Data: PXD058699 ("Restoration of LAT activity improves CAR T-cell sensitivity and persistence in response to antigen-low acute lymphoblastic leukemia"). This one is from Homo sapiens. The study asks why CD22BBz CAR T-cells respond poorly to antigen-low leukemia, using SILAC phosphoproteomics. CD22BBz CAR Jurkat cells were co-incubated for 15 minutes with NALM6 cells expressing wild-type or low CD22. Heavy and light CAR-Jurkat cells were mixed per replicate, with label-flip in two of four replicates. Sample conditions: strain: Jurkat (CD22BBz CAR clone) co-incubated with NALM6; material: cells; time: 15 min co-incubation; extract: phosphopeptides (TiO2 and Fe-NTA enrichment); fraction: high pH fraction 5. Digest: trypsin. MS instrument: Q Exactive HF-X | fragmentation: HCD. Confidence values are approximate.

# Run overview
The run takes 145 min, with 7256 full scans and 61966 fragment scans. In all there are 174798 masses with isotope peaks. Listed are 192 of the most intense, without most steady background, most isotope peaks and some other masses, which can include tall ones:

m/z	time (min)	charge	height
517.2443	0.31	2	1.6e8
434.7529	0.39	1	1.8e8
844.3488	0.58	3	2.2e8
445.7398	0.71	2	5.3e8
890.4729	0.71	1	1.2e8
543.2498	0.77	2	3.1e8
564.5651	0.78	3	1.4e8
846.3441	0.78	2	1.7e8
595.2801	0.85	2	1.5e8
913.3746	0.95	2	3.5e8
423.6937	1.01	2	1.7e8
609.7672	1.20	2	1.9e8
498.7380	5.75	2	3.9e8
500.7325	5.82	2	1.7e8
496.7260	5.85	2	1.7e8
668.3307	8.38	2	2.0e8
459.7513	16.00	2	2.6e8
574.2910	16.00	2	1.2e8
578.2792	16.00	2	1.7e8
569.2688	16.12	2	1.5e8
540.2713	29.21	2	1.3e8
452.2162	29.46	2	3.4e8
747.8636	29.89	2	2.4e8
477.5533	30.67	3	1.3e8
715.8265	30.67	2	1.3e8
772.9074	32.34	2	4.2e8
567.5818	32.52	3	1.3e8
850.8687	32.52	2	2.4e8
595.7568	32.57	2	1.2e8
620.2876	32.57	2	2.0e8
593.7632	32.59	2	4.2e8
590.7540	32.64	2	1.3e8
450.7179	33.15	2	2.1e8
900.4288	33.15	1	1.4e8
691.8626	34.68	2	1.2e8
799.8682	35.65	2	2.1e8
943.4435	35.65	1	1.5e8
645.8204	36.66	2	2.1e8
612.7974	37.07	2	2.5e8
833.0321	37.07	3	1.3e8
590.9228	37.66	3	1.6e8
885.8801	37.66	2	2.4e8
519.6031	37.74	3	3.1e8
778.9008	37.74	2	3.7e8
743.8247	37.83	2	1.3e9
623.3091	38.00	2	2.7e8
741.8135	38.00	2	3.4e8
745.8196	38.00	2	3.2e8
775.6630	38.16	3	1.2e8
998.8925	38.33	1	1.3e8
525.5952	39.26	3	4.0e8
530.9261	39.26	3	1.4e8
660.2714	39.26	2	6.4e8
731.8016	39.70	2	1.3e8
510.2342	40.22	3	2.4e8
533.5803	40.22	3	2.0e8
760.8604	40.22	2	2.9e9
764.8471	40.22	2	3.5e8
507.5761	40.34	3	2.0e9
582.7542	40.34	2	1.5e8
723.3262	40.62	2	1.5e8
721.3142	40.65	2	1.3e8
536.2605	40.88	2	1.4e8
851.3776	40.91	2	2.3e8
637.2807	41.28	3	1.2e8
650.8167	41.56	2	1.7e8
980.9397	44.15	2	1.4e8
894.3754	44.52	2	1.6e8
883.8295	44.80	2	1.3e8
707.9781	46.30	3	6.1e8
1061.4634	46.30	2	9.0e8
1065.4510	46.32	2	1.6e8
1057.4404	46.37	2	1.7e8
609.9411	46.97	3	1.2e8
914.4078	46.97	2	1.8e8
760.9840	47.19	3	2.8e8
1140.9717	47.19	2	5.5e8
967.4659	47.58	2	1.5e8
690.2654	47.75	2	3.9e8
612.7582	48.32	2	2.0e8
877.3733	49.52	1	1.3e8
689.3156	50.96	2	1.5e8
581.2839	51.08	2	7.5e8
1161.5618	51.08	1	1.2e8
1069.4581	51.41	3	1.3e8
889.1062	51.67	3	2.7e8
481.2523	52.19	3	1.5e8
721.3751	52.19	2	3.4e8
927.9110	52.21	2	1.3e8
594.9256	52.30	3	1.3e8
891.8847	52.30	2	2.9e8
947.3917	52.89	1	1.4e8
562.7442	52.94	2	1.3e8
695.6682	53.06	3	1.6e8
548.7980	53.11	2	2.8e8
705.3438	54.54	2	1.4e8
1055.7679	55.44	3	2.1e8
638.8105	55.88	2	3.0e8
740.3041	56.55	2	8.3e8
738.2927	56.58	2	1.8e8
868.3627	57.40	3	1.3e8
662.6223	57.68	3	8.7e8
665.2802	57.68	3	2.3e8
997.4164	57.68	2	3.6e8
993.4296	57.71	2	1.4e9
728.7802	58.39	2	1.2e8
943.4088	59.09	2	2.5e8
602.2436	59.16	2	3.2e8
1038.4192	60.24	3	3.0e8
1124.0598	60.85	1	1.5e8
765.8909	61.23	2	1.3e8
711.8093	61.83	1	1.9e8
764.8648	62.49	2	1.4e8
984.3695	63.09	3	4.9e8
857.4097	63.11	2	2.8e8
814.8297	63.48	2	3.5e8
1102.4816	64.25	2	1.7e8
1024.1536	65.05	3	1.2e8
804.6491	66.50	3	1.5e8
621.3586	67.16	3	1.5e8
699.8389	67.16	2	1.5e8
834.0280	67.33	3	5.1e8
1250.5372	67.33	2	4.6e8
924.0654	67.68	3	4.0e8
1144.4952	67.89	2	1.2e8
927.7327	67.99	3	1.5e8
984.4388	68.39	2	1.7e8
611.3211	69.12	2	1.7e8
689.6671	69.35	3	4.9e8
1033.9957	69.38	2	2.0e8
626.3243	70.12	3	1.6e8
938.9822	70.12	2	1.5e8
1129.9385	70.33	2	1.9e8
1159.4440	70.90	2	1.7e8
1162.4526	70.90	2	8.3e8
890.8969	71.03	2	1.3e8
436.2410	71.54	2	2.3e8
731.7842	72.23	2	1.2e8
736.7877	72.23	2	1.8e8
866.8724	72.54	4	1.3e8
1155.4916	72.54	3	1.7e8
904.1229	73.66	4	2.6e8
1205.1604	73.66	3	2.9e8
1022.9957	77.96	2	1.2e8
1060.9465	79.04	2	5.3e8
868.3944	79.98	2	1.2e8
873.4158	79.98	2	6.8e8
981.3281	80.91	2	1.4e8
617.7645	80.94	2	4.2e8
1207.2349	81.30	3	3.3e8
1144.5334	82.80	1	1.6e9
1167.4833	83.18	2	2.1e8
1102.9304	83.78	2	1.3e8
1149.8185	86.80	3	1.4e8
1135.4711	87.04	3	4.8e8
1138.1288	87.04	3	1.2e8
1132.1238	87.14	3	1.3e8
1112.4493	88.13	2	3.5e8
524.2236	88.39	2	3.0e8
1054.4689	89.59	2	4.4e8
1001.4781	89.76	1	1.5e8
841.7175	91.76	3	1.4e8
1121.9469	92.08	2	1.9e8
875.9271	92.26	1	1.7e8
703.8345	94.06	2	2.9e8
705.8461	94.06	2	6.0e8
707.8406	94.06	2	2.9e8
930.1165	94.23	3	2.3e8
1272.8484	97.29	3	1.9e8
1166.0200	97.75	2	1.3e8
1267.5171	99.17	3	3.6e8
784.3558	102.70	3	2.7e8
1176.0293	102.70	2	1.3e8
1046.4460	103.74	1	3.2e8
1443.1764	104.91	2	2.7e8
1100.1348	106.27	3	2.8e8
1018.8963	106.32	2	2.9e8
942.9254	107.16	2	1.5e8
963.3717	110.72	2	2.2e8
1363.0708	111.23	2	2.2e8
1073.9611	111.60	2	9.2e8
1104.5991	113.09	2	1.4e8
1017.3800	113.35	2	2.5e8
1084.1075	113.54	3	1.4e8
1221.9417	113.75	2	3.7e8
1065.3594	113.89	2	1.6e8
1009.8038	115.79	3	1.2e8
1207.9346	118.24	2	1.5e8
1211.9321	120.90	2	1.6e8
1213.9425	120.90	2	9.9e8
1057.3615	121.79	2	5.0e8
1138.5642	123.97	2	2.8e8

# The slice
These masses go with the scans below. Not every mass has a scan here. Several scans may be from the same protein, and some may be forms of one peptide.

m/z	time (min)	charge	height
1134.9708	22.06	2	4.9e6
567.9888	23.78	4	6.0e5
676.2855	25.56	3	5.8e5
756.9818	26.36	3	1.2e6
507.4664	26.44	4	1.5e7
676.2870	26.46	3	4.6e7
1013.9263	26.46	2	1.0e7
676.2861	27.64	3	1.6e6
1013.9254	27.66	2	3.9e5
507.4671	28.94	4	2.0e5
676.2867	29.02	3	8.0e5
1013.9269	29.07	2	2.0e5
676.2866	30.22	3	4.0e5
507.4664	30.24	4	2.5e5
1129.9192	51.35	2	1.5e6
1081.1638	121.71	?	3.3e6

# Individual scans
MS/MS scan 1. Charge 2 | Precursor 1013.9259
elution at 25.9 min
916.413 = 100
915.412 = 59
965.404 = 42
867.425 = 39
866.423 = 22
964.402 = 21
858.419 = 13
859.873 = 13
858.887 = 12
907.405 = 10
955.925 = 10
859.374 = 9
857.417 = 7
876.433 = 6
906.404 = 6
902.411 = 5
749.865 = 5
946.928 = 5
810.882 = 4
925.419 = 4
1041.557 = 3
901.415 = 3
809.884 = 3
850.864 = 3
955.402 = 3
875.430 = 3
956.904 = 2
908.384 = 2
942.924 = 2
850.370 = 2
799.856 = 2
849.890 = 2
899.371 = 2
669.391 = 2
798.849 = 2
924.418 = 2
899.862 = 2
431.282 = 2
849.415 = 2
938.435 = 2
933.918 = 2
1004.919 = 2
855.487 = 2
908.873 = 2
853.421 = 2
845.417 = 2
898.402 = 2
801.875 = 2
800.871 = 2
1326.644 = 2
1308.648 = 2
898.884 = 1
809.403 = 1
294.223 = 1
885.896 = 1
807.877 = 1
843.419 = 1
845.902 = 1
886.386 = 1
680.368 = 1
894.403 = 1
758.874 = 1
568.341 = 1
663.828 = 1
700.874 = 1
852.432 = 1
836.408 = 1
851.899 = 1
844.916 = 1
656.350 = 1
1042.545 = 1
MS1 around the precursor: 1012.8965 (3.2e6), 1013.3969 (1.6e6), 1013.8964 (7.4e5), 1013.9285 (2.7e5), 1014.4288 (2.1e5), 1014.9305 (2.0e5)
Marked peaks: y2 at 294.223 | y3 at 431.282 | y4 at 568.341 | y5 at 669.391 | y7 at 855.487 | y9 at 1041.557 | y12-H3PO4 at 1326.644 | y12-H3PO4^2 at 663.828 | p-H2O^2 at 1004.919
Proposed sequence: EEQTDTS(ph)DGESVTHHIR(+6)
Estimated confidence: low, 55%
Close rivals: EEQTDT(ph)SDGESVTHHIR(+6) [very low, 30%]
From: Guanine nucleotide-binding protein-like 1 (GNL1, P36915)

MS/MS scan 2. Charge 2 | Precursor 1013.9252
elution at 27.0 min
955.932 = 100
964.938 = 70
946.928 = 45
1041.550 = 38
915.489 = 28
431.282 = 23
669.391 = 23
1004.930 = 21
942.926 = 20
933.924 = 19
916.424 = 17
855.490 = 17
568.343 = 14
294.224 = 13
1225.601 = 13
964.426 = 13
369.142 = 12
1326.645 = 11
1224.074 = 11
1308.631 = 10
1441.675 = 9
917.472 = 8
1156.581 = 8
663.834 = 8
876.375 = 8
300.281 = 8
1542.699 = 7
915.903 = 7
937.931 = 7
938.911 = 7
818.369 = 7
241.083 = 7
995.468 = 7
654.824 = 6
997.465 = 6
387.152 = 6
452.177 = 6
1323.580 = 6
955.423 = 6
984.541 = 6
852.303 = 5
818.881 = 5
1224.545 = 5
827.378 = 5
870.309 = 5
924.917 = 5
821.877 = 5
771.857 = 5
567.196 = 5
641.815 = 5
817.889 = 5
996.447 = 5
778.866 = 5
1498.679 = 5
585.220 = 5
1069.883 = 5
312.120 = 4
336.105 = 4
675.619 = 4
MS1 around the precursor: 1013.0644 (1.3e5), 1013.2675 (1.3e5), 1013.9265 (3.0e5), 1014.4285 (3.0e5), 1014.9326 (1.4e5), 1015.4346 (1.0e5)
Marked peaks: y2 at 294.224 | y3 at 431.282 | y4 at 568.343 | y5 at 669.391 | y7 at 855.490 | y8 at 984.541 | y9 at 1041.550 | y10 at 1156.581 | y11 at 1323.580 | b3 at 387.152 | y11-H3PO4 at 1225.601 | y12-H3PO4 at 1326.645 | y12-H3PO4^2 at 663.834 | y13-H3PO4 at 1441.675 | y15-NH3^2 at 876.375 | b2-H2O at 241.083 | b3-H2O at 369.142 | b5-H2O at 585.220 | p-H3PO4^2 at 964.938 | p-H2O^2 at 1004.930
Proposed sequence: EEQTDTS(ph)DGESVTHHIR(+6)
Estimated confidence: high, 95%
From: Guanine nucleotide-binding protein-like 1 (GNL1, P36915)

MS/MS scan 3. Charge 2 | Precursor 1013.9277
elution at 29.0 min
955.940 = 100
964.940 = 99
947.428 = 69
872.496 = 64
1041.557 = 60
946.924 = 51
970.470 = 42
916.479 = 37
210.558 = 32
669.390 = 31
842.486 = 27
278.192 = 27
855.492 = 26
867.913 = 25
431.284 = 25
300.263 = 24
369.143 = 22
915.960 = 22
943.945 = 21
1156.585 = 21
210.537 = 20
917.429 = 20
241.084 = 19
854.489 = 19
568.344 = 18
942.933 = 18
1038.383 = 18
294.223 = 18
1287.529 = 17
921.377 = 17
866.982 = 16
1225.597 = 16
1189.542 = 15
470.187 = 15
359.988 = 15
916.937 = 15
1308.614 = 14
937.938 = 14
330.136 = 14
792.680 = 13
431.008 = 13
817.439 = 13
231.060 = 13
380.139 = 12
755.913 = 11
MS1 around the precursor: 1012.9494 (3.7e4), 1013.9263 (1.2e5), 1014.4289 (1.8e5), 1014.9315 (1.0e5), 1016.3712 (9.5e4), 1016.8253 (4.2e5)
Marked peaks: y2 at 294.223 | y3 at 431.284 | y4 at 568.344 | y5 at 669.390 | y7 at 855.492 | y9 at 1041.557 | y10 at 1156.585 | y11-H2O at 1225.597 | b2-H2O at 241.084 | b3-H2O at 369.143 | b4-H3PO4 at 470.187 | p-H3PO4^2 at 964.940
Proposed sequence: EEQT(ph)DTSDGESVTHHIR(+6)
Estimated confidence: low, 45%
Close rivals: EEQTDTS(ph)DGESVTHHIR(+6) [low, 40%]; EEQTDT(ph)SDGESVTHHIR(+6) [very low, 10%]
From: Guanine nucleotide-binding protein-like 1 (GNL1, P36915)

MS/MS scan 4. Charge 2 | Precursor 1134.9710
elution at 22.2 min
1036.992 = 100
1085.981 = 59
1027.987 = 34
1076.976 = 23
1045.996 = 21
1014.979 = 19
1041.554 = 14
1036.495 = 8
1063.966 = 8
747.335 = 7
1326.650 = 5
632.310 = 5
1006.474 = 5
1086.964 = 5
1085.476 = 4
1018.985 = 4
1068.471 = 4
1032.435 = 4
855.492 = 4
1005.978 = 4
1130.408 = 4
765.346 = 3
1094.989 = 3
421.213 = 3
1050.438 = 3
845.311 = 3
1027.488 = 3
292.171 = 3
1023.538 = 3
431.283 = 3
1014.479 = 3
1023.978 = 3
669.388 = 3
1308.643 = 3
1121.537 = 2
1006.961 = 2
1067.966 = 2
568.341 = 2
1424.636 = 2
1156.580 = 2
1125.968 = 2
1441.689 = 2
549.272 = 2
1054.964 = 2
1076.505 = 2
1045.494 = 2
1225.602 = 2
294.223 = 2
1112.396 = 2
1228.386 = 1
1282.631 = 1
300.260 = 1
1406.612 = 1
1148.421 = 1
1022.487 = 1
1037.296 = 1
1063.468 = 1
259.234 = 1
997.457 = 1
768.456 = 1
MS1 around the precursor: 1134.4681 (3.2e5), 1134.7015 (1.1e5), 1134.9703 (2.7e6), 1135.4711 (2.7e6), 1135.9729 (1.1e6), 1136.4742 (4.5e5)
Compared with scan 2, the neutral mass is about 242.09 Da heavier. The peaks in common include scan 2's y2, y3, y4, y5, y7, y9 and y10.
Marked peaks: y2 at 294.223 | y3 at 431.283 | y4 at 568.341 | y5 at 669.388 | y6 at 768.456 | y7 at 855.492 | y9 at 1041.554 | y10 at 1156.580 | y12 at 1424.636 | b2 at 292.171 | b3 at 421.213 | b4 at 549.272 | b6 at 845.311 | b9 at 1228.386 | y9-H2O at 1023.538 | y11-H3PO4 at 1225.602 | y12-H3PO4 at 1326.650 | y12-H2O at 1406.612 | b5-H3PO4 at 632.310 | b6-H3PO4 at 747.335 | b9-H3PO4 at 1130.408 | p-H3PO4^2 at 1085.981 | p-H2O^2 at 1125.968
Proposed sequence: R(+6)EEQT(ph)DTS(ph)DGESVTHHIR(+6)
Estimated confidence: moderate, 80%
Close rivals: R(+6)EEQT(ph)DT(ph)SDGESVTHHIR(+6) [very low, 20%]
From: Guanine nucleotide-binding protein-like 1 (GNL1, P36915)

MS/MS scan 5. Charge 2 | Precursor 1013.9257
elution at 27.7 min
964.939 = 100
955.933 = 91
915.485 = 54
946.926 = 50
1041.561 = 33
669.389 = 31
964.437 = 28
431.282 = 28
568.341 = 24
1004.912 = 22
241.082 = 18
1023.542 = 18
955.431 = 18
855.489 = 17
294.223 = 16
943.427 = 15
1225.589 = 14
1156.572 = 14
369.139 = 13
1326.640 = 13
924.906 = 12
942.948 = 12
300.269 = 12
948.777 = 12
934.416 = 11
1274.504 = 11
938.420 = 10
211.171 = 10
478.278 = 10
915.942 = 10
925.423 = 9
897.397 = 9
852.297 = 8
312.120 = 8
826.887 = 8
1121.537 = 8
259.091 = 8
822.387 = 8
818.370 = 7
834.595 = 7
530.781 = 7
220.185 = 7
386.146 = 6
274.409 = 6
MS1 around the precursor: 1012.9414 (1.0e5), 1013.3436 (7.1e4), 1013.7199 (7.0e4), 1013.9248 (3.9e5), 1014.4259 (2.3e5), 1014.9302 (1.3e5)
The same precursor as scan 2. Recurring here: that scan's y2, y3, y4, y5, y7, y9 and y10.
Marked peaks: y2 at 294.223 | y3 at 431.282 | y4 at 568.341 | y5 at 669.389 | y7 at 855.489 | y9 at 1041.561 | y10 at 1156.572 | b2 at 259.091 | y9-H2O at 1023.542 | y12-H3PO4 at 1326.640 | b2-H2O at 241.082 | b3-H2O at 369.139 | p-H3PO4^2 at 964.939 | p-H2O^2 at 1004.912
Proposed sequence: EEQTDTS(ph)DGESVTHHIR(+6)
Estimated confidence: high, 90%
Close rivals: EEQTDT(ph)SDGESVTHHIR(+6) [very low, 5%]
From: Guanine nucleotide-binding protein-like 1 (GNL1, P36915)

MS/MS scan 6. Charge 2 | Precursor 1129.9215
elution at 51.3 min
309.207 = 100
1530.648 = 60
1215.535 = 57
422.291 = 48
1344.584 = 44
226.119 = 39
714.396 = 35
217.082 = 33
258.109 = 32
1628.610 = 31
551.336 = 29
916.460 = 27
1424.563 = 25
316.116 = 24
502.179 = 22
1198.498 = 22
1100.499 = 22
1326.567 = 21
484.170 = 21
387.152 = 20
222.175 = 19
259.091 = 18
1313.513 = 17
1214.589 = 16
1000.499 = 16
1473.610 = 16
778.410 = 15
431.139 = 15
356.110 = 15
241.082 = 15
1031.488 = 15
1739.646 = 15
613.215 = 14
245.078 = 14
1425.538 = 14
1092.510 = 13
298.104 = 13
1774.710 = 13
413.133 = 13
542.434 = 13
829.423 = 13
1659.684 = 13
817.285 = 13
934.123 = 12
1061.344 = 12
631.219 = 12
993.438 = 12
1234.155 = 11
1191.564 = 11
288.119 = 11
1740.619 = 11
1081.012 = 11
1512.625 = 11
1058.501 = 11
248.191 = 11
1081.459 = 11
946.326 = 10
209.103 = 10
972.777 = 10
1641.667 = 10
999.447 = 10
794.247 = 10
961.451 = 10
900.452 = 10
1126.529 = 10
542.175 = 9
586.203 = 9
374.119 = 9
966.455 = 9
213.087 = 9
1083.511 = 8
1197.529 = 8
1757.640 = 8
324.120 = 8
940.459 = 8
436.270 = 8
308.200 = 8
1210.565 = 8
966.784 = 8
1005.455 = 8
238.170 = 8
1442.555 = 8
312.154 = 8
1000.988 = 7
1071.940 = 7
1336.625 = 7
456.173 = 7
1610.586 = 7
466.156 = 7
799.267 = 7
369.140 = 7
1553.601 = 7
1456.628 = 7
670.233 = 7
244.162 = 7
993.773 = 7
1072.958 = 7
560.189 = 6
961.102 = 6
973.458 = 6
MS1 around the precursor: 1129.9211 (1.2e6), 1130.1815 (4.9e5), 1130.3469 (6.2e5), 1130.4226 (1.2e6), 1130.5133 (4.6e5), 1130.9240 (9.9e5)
Marked peaks: y2 at 222.175 | y3 at 309.207 | y4 at 422.291 | y5 at 551.336 | y6 at 714.396 | y7 at 829.423 | y8 at 916.460 | y9 at 1031.488 | y10 at 1198.498 | y11 at 1313.513 | y12 at 1442.555 | y14 at 1628.610 | y15 at 1757.640 | b3 at 258.109 | b4 at 387.152 | b5 at 502.179 | b6 at 631.219 | b8 at 817.285 | b9 at 946.326 | b10 at 1061.344 | y10-H3PO4 at 1100.499 | y11-H3PO4 at 1215.535 | y12-H3PO4 at 1344.584 | y12-H2O at 1424.563 | y12-NH3 at 1425.538 | y13-H3PO4 at 1473.610 | y13-H2O at 1553.601 | y14-H3PO4 at 1530.648 | y14-H2O at 1610.586 | y15-H3PO4 at 1659.684 | y15-H2O at 1739.646 | y15-NH3 at 1740.619 | y16-H3PO4 at 1774.710 | b4-H2O at 369.140 | b5-H2O at 484.170 | b6-H2O at 613.215 | b7-H2O at 670.233 | b8-H2O at 799.267 | int ED-CO at 217.082 | int EE-H2O at 241.082 | int ED at 245.078 | int EE at 259.091 | int GEE-H2O at 298.104 | int GEE at 316.116 | int EED-H2O at 356.110 | int EED at 374.119 | int GEED at 431.139
Proposed sequence: AGEEDEGEEDS(ph)DSDYEISAK(+4)
Estimated confidence: very high, 98%
From: NBAS subunit of NRZ tethering complex (NBAS, A2RRP1)

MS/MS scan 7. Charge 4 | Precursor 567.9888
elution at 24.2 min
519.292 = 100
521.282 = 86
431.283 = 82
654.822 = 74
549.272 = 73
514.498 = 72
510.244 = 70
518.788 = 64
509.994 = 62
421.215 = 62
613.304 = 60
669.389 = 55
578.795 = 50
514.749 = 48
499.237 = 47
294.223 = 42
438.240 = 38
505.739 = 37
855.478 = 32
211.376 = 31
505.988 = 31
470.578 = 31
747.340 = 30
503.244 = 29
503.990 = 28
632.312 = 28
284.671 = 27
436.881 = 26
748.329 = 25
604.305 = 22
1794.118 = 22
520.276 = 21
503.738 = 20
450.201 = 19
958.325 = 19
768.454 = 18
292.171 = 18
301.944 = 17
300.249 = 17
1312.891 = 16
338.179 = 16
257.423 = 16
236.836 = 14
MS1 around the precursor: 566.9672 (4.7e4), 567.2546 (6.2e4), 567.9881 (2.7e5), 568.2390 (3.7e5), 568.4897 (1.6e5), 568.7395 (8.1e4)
Against scan 5, the neutral mass is about 242.09 Da heavier. The peaks in common include scan 5's y2, y3, y5 and y7.
Marked peaks: y2 at 294.223 | y3 at 431.283 | y4^2 at 284.671 | y5 at 669.389 | y6 at 768.454 | y7 at 855.478 | y9^2 at 521.282 | y10^2 at 578.795 | b2 at 292.171 | b3 at 421.215 | b4 at 549.272 | y11-H3PO4^2 at 613.304 | b5-H3PO4 at 632.312 | b6-H3PO4 at 747.340
Proposed sequence: R(+6)EEQT(ph)DTS(ph)DGESVTHHIR(+6)
Estimated confidence: high, 85%
Close rivals: R(+6)EEQTDT(ph)S(ph)DGESVTHHIR(+6) [very low, 10%]; R(+6)EEQT(ph)DT(ph)SDGESVTHHIR(+6) [very low, 5%]
From: Guanine nucleotide-binding protein-like 1 (GNL1, P36915)

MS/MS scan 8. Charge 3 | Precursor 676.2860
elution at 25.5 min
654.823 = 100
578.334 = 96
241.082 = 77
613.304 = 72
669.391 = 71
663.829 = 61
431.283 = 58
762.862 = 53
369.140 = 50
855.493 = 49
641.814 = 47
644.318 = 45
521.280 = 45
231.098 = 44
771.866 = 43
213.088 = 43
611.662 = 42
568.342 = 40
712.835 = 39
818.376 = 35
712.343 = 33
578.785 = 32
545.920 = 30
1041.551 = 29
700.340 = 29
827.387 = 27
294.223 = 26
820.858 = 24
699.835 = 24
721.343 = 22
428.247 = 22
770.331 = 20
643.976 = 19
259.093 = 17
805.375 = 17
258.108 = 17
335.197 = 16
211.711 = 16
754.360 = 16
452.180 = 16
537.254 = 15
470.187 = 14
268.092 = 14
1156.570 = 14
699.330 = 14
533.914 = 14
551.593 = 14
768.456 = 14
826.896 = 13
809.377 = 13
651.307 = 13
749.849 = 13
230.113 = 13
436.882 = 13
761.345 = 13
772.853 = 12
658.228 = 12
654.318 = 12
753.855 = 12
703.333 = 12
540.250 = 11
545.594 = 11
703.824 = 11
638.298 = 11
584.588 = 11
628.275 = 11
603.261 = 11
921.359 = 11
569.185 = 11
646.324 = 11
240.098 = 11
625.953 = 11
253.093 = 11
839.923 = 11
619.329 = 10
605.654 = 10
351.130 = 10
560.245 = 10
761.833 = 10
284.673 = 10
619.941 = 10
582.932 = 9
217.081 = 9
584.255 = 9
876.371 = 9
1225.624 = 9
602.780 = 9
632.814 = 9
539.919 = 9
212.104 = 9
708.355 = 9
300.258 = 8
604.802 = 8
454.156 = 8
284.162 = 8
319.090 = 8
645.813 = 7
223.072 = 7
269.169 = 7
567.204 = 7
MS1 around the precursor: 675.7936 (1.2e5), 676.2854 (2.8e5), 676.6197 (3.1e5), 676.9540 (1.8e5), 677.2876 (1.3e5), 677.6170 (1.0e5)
The same neutral mass as scan 2, at another charge, but 2 min earlier. Shared peaks include that scan's y2, y3, y4, y5, y7, y9 and y10.
Marked peaks: y2 at 294.223 | y3 at 431.283 | y4 at 568.342 | y4^2 at 284.673 | y5 at 669.391 | y5^2 at 335.197 | y6 at 768.456 | y7 at 855.493 | y7^2 at 428.247 | y9 at 1041.551 | y9^2 at 521.280 | y10 at 1156.570 | y10^2 at 578.785 | y13^2 at 770.331 | y14^2 at 820.858 | b2 at 259.093 | y11-H3PO4^2 at 613.304 | y12-H3PO4^2 at 663.829 | y13-H3PO4^2 at 721.343 | y14-H3PO4^2 at 771.866 | y15-NH3^2 at 876.371 | b2-H2O at 241.082 | b3-H2O at 369.140 | b4-H2O at 470.187 | a2 at 231.098 | int QT-H2O at 212.104 | int TD at 217.081 | int QT at 230.113 | int EQ-H2O at 240.098 | int EQ at 258.108
Proposed sequence: EEQTDTS(ph)DGESVTHHIR(+6)
Estimated confidence: high, 95%
From: Guanine nucleotide-binding protein-like 1 (GNL1, P36915)

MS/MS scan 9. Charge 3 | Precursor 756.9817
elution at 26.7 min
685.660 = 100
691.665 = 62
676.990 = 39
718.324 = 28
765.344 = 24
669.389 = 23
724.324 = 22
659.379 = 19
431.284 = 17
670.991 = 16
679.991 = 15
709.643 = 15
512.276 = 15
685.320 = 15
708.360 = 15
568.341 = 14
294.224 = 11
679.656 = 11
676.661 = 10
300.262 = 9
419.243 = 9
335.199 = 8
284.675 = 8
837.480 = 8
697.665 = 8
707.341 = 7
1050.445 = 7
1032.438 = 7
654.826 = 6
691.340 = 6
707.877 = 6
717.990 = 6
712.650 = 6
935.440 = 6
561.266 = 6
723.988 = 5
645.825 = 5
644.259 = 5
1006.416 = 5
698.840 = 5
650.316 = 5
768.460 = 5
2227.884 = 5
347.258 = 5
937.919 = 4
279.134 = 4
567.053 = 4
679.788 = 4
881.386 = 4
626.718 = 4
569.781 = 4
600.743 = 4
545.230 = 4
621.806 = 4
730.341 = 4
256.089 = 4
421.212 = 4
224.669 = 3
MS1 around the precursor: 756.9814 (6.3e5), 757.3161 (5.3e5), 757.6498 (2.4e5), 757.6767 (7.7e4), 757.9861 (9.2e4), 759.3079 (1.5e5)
Same neutral mass as scan 7, at another charge, but 2 min later. A modification may sit on another residue here, which would move the fragments between the two sites. The peaks in common include that scan's b3, y2, y3, y4^2, y5 and y6.
Marked peaks: y2 at 294.224 | y3 at 431.284 | y4 at 568.341 | y4^2 at 284.675 | y5 at 669.389 | y5^2 at 335.199 | y6 at 768.460 | y7 at 935.440 | y9^2 at 561.266 | b3 at 421.212 | b5 at 650.316 | b6 at 765.344 | y7-H3PO4 at 837.480 | y7-H3PO4^2 at 419.243 | y9-H3PO4^2 at 512.276 | y10-H3PO4^2 at 569.781 | b9-H3PO4 at 1050.445 | p-H3PO4^3 at 724.324
Proposed sequence: R(+6)EEQTDTS(ph)DGES(ph)VTHHIR(+6)
Estimated confidence: moderate, 65%
Close rivals: R(+6)EEQTDT(ph)SDGES(ph)VTHHIR(+6) [very low, 30%]
From: Guanine nucleotide-binding protein-like 1 (GNL1, P36915)

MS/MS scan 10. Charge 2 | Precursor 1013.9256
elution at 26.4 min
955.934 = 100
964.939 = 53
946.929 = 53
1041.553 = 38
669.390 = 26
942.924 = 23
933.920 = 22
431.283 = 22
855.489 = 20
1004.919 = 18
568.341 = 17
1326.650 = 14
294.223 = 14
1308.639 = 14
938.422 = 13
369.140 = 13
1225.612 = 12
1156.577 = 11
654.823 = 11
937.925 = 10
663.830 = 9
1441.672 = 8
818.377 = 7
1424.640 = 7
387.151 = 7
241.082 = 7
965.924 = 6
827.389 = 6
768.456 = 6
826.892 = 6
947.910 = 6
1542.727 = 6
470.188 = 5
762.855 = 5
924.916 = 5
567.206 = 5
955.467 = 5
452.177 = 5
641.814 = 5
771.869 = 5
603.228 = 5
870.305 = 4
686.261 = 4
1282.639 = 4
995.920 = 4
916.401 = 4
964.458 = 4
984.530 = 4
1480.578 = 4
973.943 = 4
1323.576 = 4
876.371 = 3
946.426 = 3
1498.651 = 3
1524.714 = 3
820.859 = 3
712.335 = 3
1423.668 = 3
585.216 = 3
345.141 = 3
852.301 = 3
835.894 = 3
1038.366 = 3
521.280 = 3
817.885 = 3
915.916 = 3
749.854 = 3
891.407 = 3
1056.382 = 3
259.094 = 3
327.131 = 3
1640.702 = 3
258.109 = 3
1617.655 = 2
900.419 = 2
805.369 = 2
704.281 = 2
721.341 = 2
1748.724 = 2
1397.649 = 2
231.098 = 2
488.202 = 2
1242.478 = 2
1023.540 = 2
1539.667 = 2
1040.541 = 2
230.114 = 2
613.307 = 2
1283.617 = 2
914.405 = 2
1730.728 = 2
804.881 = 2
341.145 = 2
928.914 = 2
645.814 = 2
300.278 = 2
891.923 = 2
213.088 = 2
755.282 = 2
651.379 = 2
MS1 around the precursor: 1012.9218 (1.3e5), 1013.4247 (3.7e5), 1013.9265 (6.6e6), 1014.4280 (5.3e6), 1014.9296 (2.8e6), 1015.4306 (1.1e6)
Same precursor as scan 5. Shared peaks include that scan's b2, y2, y3, y4, y5, y7, y9 and y10.
Marked peaks: y2 at 294.223 | y3 at 431.283 | y4 at 568.341 | y5 at 669.390 | y6 at 768.456 | y7 at 855.489 | y8 at 984.530 | y9 at 1041.553 | y9^2 at 521.280 | y10 at 1156.577 | y11 at 1323.576 | y12 at 1424.640 | y13 at 1539.667 | y14 at 1640.702 | y14^2 at 820.859 | b2 at 259.094 | b3 at 387.151 | b4 at 488.202 | b5 at 603.228 | b6 at 704.281 | y5-H2O at 651.379 | y9-H2O at 1023.540 | y11-H3PO4 at 1225.612 | y11-H3PO4^2 at 613.307 | y12-H3PO4 at 1326.650 | y12-H3PO4^2 at 663.830 | y13-H3PO4 at 1441.672 | y13-H3PO4^2 at 721.341 | y14-H3PO4 at 1542.727 | y14-H3PO4^2 at 771.869 | y15-H3PO4^2 at 835.894 | y15-NH3^2 at 876.371 | y16-H3PO4^2 at 900.419 | b2-H2O at 241.082 | b3-H2O at 369.140 | b4-H2O at 470.188 | b5-H2O at 585.216 | b6-H2O at 686.261 | b16-H3PO4 at 1748.724 | a2 at 231.098 | p-H3PO4^2 at 964.939 | p-H2O^2 at 1004.919 | int QT at 230.114 | int EQ at 258.109 | int QTD-H2O at 327.131 | int QTD at 345.141
Proposed sequence: EEQTDTS(ph)DGESVTHHIR(+6)
Estimated confidence: very high, 99%
From: Guanine nucleotide-binding protein-like 1 (GNL1, P36915)

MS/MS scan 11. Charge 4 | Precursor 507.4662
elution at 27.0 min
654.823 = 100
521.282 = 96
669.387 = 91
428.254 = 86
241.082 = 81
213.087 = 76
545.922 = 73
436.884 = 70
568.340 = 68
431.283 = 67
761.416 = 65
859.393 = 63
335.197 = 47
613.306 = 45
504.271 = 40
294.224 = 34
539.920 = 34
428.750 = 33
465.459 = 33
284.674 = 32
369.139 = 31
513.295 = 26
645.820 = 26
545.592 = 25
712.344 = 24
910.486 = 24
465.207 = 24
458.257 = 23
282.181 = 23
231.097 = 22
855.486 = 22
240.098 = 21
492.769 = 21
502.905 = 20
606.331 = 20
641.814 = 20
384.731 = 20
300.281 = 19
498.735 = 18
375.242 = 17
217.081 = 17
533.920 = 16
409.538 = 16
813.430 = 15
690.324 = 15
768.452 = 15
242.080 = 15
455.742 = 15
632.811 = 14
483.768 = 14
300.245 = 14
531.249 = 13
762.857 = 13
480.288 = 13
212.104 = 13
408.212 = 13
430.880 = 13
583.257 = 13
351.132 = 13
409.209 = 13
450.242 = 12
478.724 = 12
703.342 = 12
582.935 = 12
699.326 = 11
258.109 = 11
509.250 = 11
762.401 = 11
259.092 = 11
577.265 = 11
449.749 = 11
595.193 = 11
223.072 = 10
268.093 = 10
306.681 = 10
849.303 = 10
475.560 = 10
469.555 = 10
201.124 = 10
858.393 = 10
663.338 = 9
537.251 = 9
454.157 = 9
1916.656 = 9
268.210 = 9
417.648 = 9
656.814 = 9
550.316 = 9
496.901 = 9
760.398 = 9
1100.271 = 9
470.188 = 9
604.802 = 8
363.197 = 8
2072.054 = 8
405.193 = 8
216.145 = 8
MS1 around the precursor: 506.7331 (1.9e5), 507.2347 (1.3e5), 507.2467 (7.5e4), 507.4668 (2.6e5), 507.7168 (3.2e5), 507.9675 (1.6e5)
Same neutral mass as scan 2, in a different charge state and at about the same time. The peaks in common include that scan's y2, y3, y4, y5 and y7.
Marked peaks: y2 at 294.224 | y3 at 431.283 | y3^2 at 216.145 | y4 at 568.340 | y4^2 at 284.674 | y5 at 669.387 | y5^2 at 335.197 | y6 at 768.452 | y6^2 at 384.731 | y7 at 855.486 | y7^2 at 428.254 | y8^2 at 492.769 | y9^2 at 521.282 | b2 at 259.092 | y8-H2O^2 at 483.768 | y11-H3PO4^2 at 613.306 | b2-H2O at 241.082 | b3-H2O at 369.139 | b4-H2O at 470.188 | a2 at 231.097
Proposed sequence: EEQTDTS(ph)DGESVTHHIR(+6)
Estimated confidence: high, 90%
From: Guanine nucleotide-binding protein-like 1 (GNL1, P36915)

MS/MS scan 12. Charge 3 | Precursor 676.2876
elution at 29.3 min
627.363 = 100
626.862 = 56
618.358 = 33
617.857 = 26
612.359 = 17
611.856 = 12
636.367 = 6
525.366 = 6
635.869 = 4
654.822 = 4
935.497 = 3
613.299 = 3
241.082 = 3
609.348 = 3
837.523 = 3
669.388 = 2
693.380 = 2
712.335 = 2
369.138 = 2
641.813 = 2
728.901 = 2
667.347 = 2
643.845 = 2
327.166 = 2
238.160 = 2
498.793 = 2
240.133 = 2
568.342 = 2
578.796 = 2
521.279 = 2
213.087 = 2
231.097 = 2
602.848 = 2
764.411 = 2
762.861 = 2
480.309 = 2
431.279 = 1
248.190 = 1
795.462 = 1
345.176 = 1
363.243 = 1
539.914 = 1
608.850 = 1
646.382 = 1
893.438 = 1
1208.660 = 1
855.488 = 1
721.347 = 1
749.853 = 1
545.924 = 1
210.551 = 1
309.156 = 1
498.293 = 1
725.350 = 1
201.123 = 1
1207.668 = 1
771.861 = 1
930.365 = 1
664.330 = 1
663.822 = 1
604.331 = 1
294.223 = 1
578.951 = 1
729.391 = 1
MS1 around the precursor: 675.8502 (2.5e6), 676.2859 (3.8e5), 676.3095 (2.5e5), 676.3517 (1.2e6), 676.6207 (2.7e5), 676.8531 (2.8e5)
The same neutral mass as scan 5, in a different charge state, but 2 min later. Shared peaks include that scan's y2, y3, y4, y5 and y7.
Marked peaks: y2 at 294.223 | y3 at 431.279 | y4 at 568.342 | y5 at 669.388 | y7 at 855.488 | y9^2 at 521.279 | y10^2 at 578.796 | y11-H3PO4^2 at 613.299 | y12-H3PO4^2 at 663.822 | y13-H3PO4^2 at 721.347 | y14-H3PO4^2 at 771.861 | b2-H2O at 241.082 | b3-H2O at 369.138 | a2 at 231.097
Proposed sequence: EEQTDTS(ph)DGESVTHHIR(+6)
Estimated confidence: high, 85%
Close rivals: EEQTDT(ph)SDGESVTHHIR(+6) [very low, 5%]
From: Guanine nucleotide-binding protein-like 1 (GNL1, P36915)

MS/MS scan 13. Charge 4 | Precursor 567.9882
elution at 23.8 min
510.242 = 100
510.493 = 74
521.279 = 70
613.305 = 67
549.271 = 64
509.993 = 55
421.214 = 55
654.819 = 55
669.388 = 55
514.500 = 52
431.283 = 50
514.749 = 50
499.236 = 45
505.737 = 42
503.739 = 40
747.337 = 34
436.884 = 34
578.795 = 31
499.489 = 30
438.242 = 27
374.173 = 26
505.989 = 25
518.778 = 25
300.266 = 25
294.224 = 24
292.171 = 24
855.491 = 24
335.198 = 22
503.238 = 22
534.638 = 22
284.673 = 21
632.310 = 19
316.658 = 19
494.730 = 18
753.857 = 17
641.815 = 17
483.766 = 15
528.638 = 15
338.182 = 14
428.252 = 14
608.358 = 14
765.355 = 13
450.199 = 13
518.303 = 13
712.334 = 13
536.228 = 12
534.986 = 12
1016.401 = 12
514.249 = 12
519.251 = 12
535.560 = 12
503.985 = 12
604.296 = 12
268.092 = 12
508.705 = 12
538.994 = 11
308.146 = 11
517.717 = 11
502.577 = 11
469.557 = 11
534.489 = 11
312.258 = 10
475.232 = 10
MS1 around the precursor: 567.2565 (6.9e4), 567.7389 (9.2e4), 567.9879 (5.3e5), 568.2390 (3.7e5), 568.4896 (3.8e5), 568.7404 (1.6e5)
The same precursor as scan 7 and at about the same time. Recurring here: scan 7's b4, y2, y3, y4^2, y5, y7, y9^2 and y10^2.
Marked peaks: y2 at 294.224 | y3 at 431.283 | y4^2 at 284.673 | y5 at 669.388 | y5^2 at 335.198 | y7 at 855.491 | y7^2 at 428.252 | y9^2 at 521.279 | y10^2 at 578.795 | b2 at 292.171 | b3 at 421.214 | b4 at 549.271 | y8-H2O^2 at 483.766 | y11-H3PO4^2 at 613.305 | b5-H3PO4 at 632.310 | b5-H3PO4^2 at 316.658 | b6-H3PO4 at 747.337 | b6-H3PO4^2 at 374.173 | int VTH at 338.182
Proposed sequence: R(+6)EEQT(ph)DTS(ph)DGESVTHHIR(+6)
Estimated confidence: high, 85%
Close rivals: R(+6)EEQT(ph)DT(ph)SDGESVTHHIR(+6) [very low, 10%]; R(+6)EEQTDT(ph)S(ph)DGESVTHHIR(+6) [very low, 5%]
From: Guanine nucleotide-binding protein-like 1 (GNL1, P36915)

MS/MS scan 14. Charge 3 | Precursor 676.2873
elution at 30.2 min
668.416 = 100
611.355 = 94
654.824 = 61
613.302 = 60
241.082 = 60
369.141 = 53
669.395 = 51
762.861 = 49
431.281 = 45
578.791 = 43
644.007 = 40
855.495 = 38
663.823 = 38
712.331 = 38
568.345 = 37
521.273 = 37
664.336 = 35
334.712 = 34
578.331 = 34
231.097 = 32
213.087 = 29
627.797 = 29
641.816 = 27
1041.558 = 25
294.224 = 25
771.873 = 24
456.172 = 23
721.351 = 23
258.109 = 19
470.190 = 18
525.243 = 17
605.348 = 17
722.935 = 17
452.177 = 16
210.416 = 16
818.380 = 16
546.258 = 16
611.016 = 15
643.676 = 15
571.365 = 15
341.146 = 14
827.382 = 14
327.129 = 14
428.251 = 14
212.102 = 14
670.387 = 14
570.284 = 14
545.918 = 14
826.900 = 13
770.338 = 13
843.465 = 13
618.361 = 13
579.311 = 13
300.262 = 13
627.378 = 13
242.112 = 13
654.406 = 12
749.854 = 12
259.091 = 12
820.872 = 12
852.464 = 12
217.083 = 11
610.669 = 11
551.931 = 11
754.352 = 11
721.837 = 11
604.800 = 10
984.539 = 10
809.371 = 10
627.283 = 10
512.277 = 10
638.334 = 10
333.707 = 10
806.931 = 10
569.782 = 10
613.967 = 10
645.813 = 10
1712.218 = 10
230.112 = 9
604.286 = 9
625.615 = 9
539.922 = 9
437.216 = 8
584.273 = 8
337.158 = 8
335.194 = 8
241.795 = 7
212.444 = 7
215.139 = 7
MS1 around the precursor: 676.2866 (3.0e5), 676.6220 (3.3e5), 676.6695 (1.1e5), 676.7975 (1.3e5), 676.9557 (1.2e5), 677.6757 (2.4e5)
The same precursor as scan 12. Shared peaks include scan 12's y2, y3, y4, y5, y7, y9^2 and y10^2.
Marked peaks: y2 at 294.224 | y3 at 431.281 | y4 at 568.345 | y5 at 669.395 | y5^2 at 335.194 | y7 at 855.495 | y7^2 at 428.251 | y8 at 984.539 | y9 at 1041.558 | y9^2 at 521.273 | y10^2 at 578.791 | y13^2 at 770.338 | b2 at 259.091 | y9-H2O^2 at 512.277 | y10-H2O^2 at 569.782 | y10-NH3^2 at 570.284 | y11-H3PO4^2 at 613.302 | y12-H3PO4^2 at 663.823 | y13-H3PO4^2 at 721.351 | y14-H3PO4^2 at 771.873 | b2-H2O at 241.082 | b3-H2O at 369.141 | b4-H2O at 470.190 | a2 at 231.097
Proposed sequence: EEQTDTS(ph)DGESVTHHIR(+6)
Estimated confidence: high, 90%
Close rivals: EEQTDT(ph)SDGESVTHHIR(+6) [very low, 5%]
From: Guanine nucleotide-binding protein-like 1 (GNL1, P36915)

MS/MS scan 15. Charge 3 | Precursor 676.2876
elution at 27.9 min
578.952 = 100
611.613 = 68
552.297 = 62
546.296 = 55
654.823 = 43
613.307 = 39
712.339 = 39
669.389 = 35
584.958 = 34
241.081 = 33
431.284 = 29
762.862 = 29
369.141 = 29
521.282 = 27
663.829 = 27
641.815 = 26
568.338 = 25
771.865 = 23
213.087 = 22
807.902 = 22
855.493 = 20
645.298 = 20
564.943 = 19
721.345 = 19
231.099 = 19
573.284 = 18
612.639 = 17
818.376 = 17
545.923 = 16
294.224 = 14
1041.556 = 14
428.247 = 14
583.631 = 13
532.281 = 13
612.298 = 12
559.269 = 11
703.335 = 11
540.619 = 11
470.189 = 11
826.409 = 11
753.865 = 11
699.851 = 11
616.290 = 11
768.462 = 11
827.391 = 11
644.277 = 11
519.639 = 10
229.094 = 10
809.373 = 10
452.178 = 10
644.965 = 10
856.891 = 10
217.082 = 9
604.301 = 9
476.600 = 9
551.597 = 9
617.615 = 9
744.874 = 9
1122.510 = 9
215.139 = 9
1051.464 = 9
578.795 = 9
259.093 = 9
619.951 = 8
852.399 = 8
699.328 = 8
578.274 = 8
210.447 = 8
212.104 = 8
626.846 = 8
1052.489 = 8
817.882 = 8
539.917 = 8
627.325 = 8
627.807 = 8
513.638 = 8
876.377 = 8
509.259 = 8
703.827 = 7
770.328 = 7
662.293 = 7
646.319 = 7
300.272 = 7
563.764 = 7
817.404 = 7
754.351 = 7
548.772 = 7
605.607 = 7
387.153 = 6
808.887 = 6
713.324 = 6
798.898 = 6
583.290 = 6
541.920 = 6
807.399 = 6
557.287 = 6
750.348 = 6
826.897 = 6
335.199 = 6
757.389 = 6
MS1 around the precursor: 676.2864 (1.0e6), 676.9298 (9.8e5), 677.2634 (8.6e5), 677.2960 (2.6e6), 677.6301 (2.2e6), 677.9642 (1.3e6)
The same precursor as scan 12. Recurring here: that scan's y2, y3, y4, y5, y7, y9^2 and y10^2.
Marked peaks: y2 at 294.224 | y3 at 431.284 | y4 at 568.338 | y5 at 669.389 | y5^2 at 335.199 | y6 at 768.462 | y7 at 855.493 | y7^2 at 428.247 | y9 at 1041.556 | y9^2 at 521.282 | y10^2 at 578.795 | y11^2 at 662.293 | y13^2 at 770.328 | b2 at 259.093 | b3 at 387.153 | y11-H3PO4^2 at 613.307 | y12-H3PO4^2 at 663.829 | y13-H3PO4^2 at 721.345 | y14-H3PO4^2 at 771.865 | y15-NH3^2 at 876.377 | b2-H2O at 241.081 | b3-H2O at 369.141 | b4-H2O at 470.189 | a2 at 231.099
Proposed sequence: EEQTDTS(ph)DGESVTHHIR(+6)
Estimated confidence: very high, 99%
From: Guanine nucleotide-binding protein-like 1 (GNL1, P36915)

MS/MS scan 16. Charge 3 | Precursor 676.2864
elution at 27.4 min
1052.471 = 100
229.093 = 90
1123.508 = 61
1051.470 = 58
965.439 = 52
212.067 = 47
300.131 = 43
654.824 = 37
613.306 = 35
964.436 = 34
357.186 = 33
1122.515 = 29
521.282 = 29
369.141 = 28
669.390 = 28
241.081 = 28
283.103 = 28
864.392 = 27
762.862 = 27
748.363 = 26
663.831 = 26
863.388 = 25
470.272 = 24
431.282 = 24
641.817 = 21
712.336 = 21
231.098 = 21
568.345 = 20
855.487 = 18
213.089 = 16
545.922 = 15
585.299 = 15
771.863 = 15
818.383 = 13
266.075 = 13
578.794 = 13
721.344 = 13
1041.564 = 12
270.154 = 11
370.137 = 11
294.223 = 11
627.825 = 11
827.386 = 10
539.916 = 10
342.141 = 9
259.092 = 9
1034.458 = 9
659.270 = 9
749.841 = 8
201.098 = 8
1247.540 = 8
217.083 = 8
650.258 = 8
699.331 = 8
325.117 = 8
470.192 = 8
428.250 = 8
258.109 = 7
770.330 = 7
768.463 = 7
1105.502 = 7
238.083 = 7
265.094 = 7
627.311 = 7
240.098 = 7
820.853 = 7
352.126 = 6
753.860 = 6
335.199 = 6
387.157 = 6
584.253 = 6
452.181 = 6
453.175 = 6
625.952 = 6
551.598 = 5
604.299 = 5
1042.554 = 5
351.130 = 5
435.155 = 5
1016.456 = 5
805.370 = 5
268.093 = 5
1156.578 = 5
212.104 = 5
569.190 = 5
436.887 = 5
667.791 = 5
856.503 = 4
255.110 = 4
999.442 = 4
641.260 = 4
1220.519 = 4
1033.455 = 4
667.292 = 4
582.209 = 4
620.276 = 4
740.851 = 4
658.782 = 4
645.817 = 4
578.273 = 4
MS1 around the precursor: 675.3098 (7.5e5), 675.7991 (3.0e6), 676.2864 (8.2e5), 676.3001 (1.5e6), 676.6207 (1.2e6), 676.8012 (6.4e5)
The same neutral mass as scan 5, in a different charge state and at about the same time. Recurring here: that scan's b2, y2, y3, y4, y5, y7, y9 and y10.
Marked peaks: y2 at 294.223 | y3 at 431.282 | y4 at 568.345 | y5 at 669.390 | y5^2 at 335.199 | y6 at 768.463 | y7 at 855.487 | y7^2 at 428.250 | y9 at 1041.564 | y9^2 at 521.282 | y10 at 1156.578 | y10^2 at 578.794 | y13^2 at 770.330 | y14^2 at 820.853 | b2 at 259.092 | b3 at 387.157 | y11-H3PO4^2 at 613.306 | y12-H3PO4^2 at 663.831 | y13-H3PO4^2 at 721.344 | y14-H3PO4^2 at 771.863 | b2-H2O at 241.081 | b3-H2O at 369.141 | b4-H2O at 470.192 | a2 at 231.098
Proposed sequence: EEQTDTS(ph)DGESVTHHIR(+6)
Estimated confidence: high, 95%
From: Guanine nucleotide-binding protein-like 1 (GNL1, P36915)

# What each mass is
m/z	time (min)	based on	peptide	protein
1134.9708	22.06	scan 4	R(+6)EEQT(ph)DTS(ph)DGESVTHHIR(+6) (site uncertain)	GNL1
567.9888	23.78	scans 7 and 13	R(+6)EEQT(ph)DTS(ph)DGESVTHHIR(+6) (site uncertain)	GNL1
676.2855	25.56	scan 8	EEQTDTS(ph)DGESVTHHIR(+6)	GNL1
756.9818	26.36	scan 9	R(+6)EEQTDTS(ph)DGES(ph)VTHHIR(+6) (site uncertain)	GNL1
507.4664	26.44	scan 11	EEQTDTS(ph)DGESVTHHIR(+6)	GNL1
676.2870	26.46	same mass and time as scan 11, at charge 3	EEQTDTS(ph)DGESVTHHIR(+6)	GNL1
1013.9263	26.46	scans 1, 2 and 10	EEQTDTS(ph)DGESVTHHIR(+6)	GNL1
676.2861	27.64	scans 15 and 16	EEQTDTS(ph)DGESVTHHIR(+6)	GNL1
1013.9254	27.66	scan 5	EEQTDTS(ph)DGESVTHHIR(+6) (site uncertain)	GNL1
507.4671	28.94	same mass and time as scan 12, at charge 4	EEQTDTS(ph)DGESVTHHIR(+6) (site uncertain)	GNL1
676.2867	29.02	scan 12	EEQTDTS(ph)DGESVTHHIR(+6) (site uncertain)	GNL1
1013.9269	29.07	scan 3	EEQT(ph)DTSDGESVTHHIR(+6) (site uncertain)	GNL1
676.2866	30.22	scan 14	EEQTDTS(ph)DGESVTHHIR(+6) (site uncertain)	GNL1
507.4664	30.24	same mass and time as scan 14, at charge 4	EEQTDTS(ph)DGESVTHHIR(+6) (site uncertain)	GNL1
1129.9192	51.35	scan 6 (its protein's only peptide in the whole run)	AGEEDEGEEDS(ph)DSDYEISAK(+4)	NBAS (rests on one peptide)
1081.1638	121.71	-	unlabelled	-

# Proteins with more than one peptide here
- Scans 1, 2, 3, 4, 5, 7, 8, 9, 10, 11, 12, 13, 14, 15 and 16: 2 peptides of Guanine nucleotide-binding protein-like 1 (GNL1, P36915). These scans cover residues 44-61 of its 607 residues.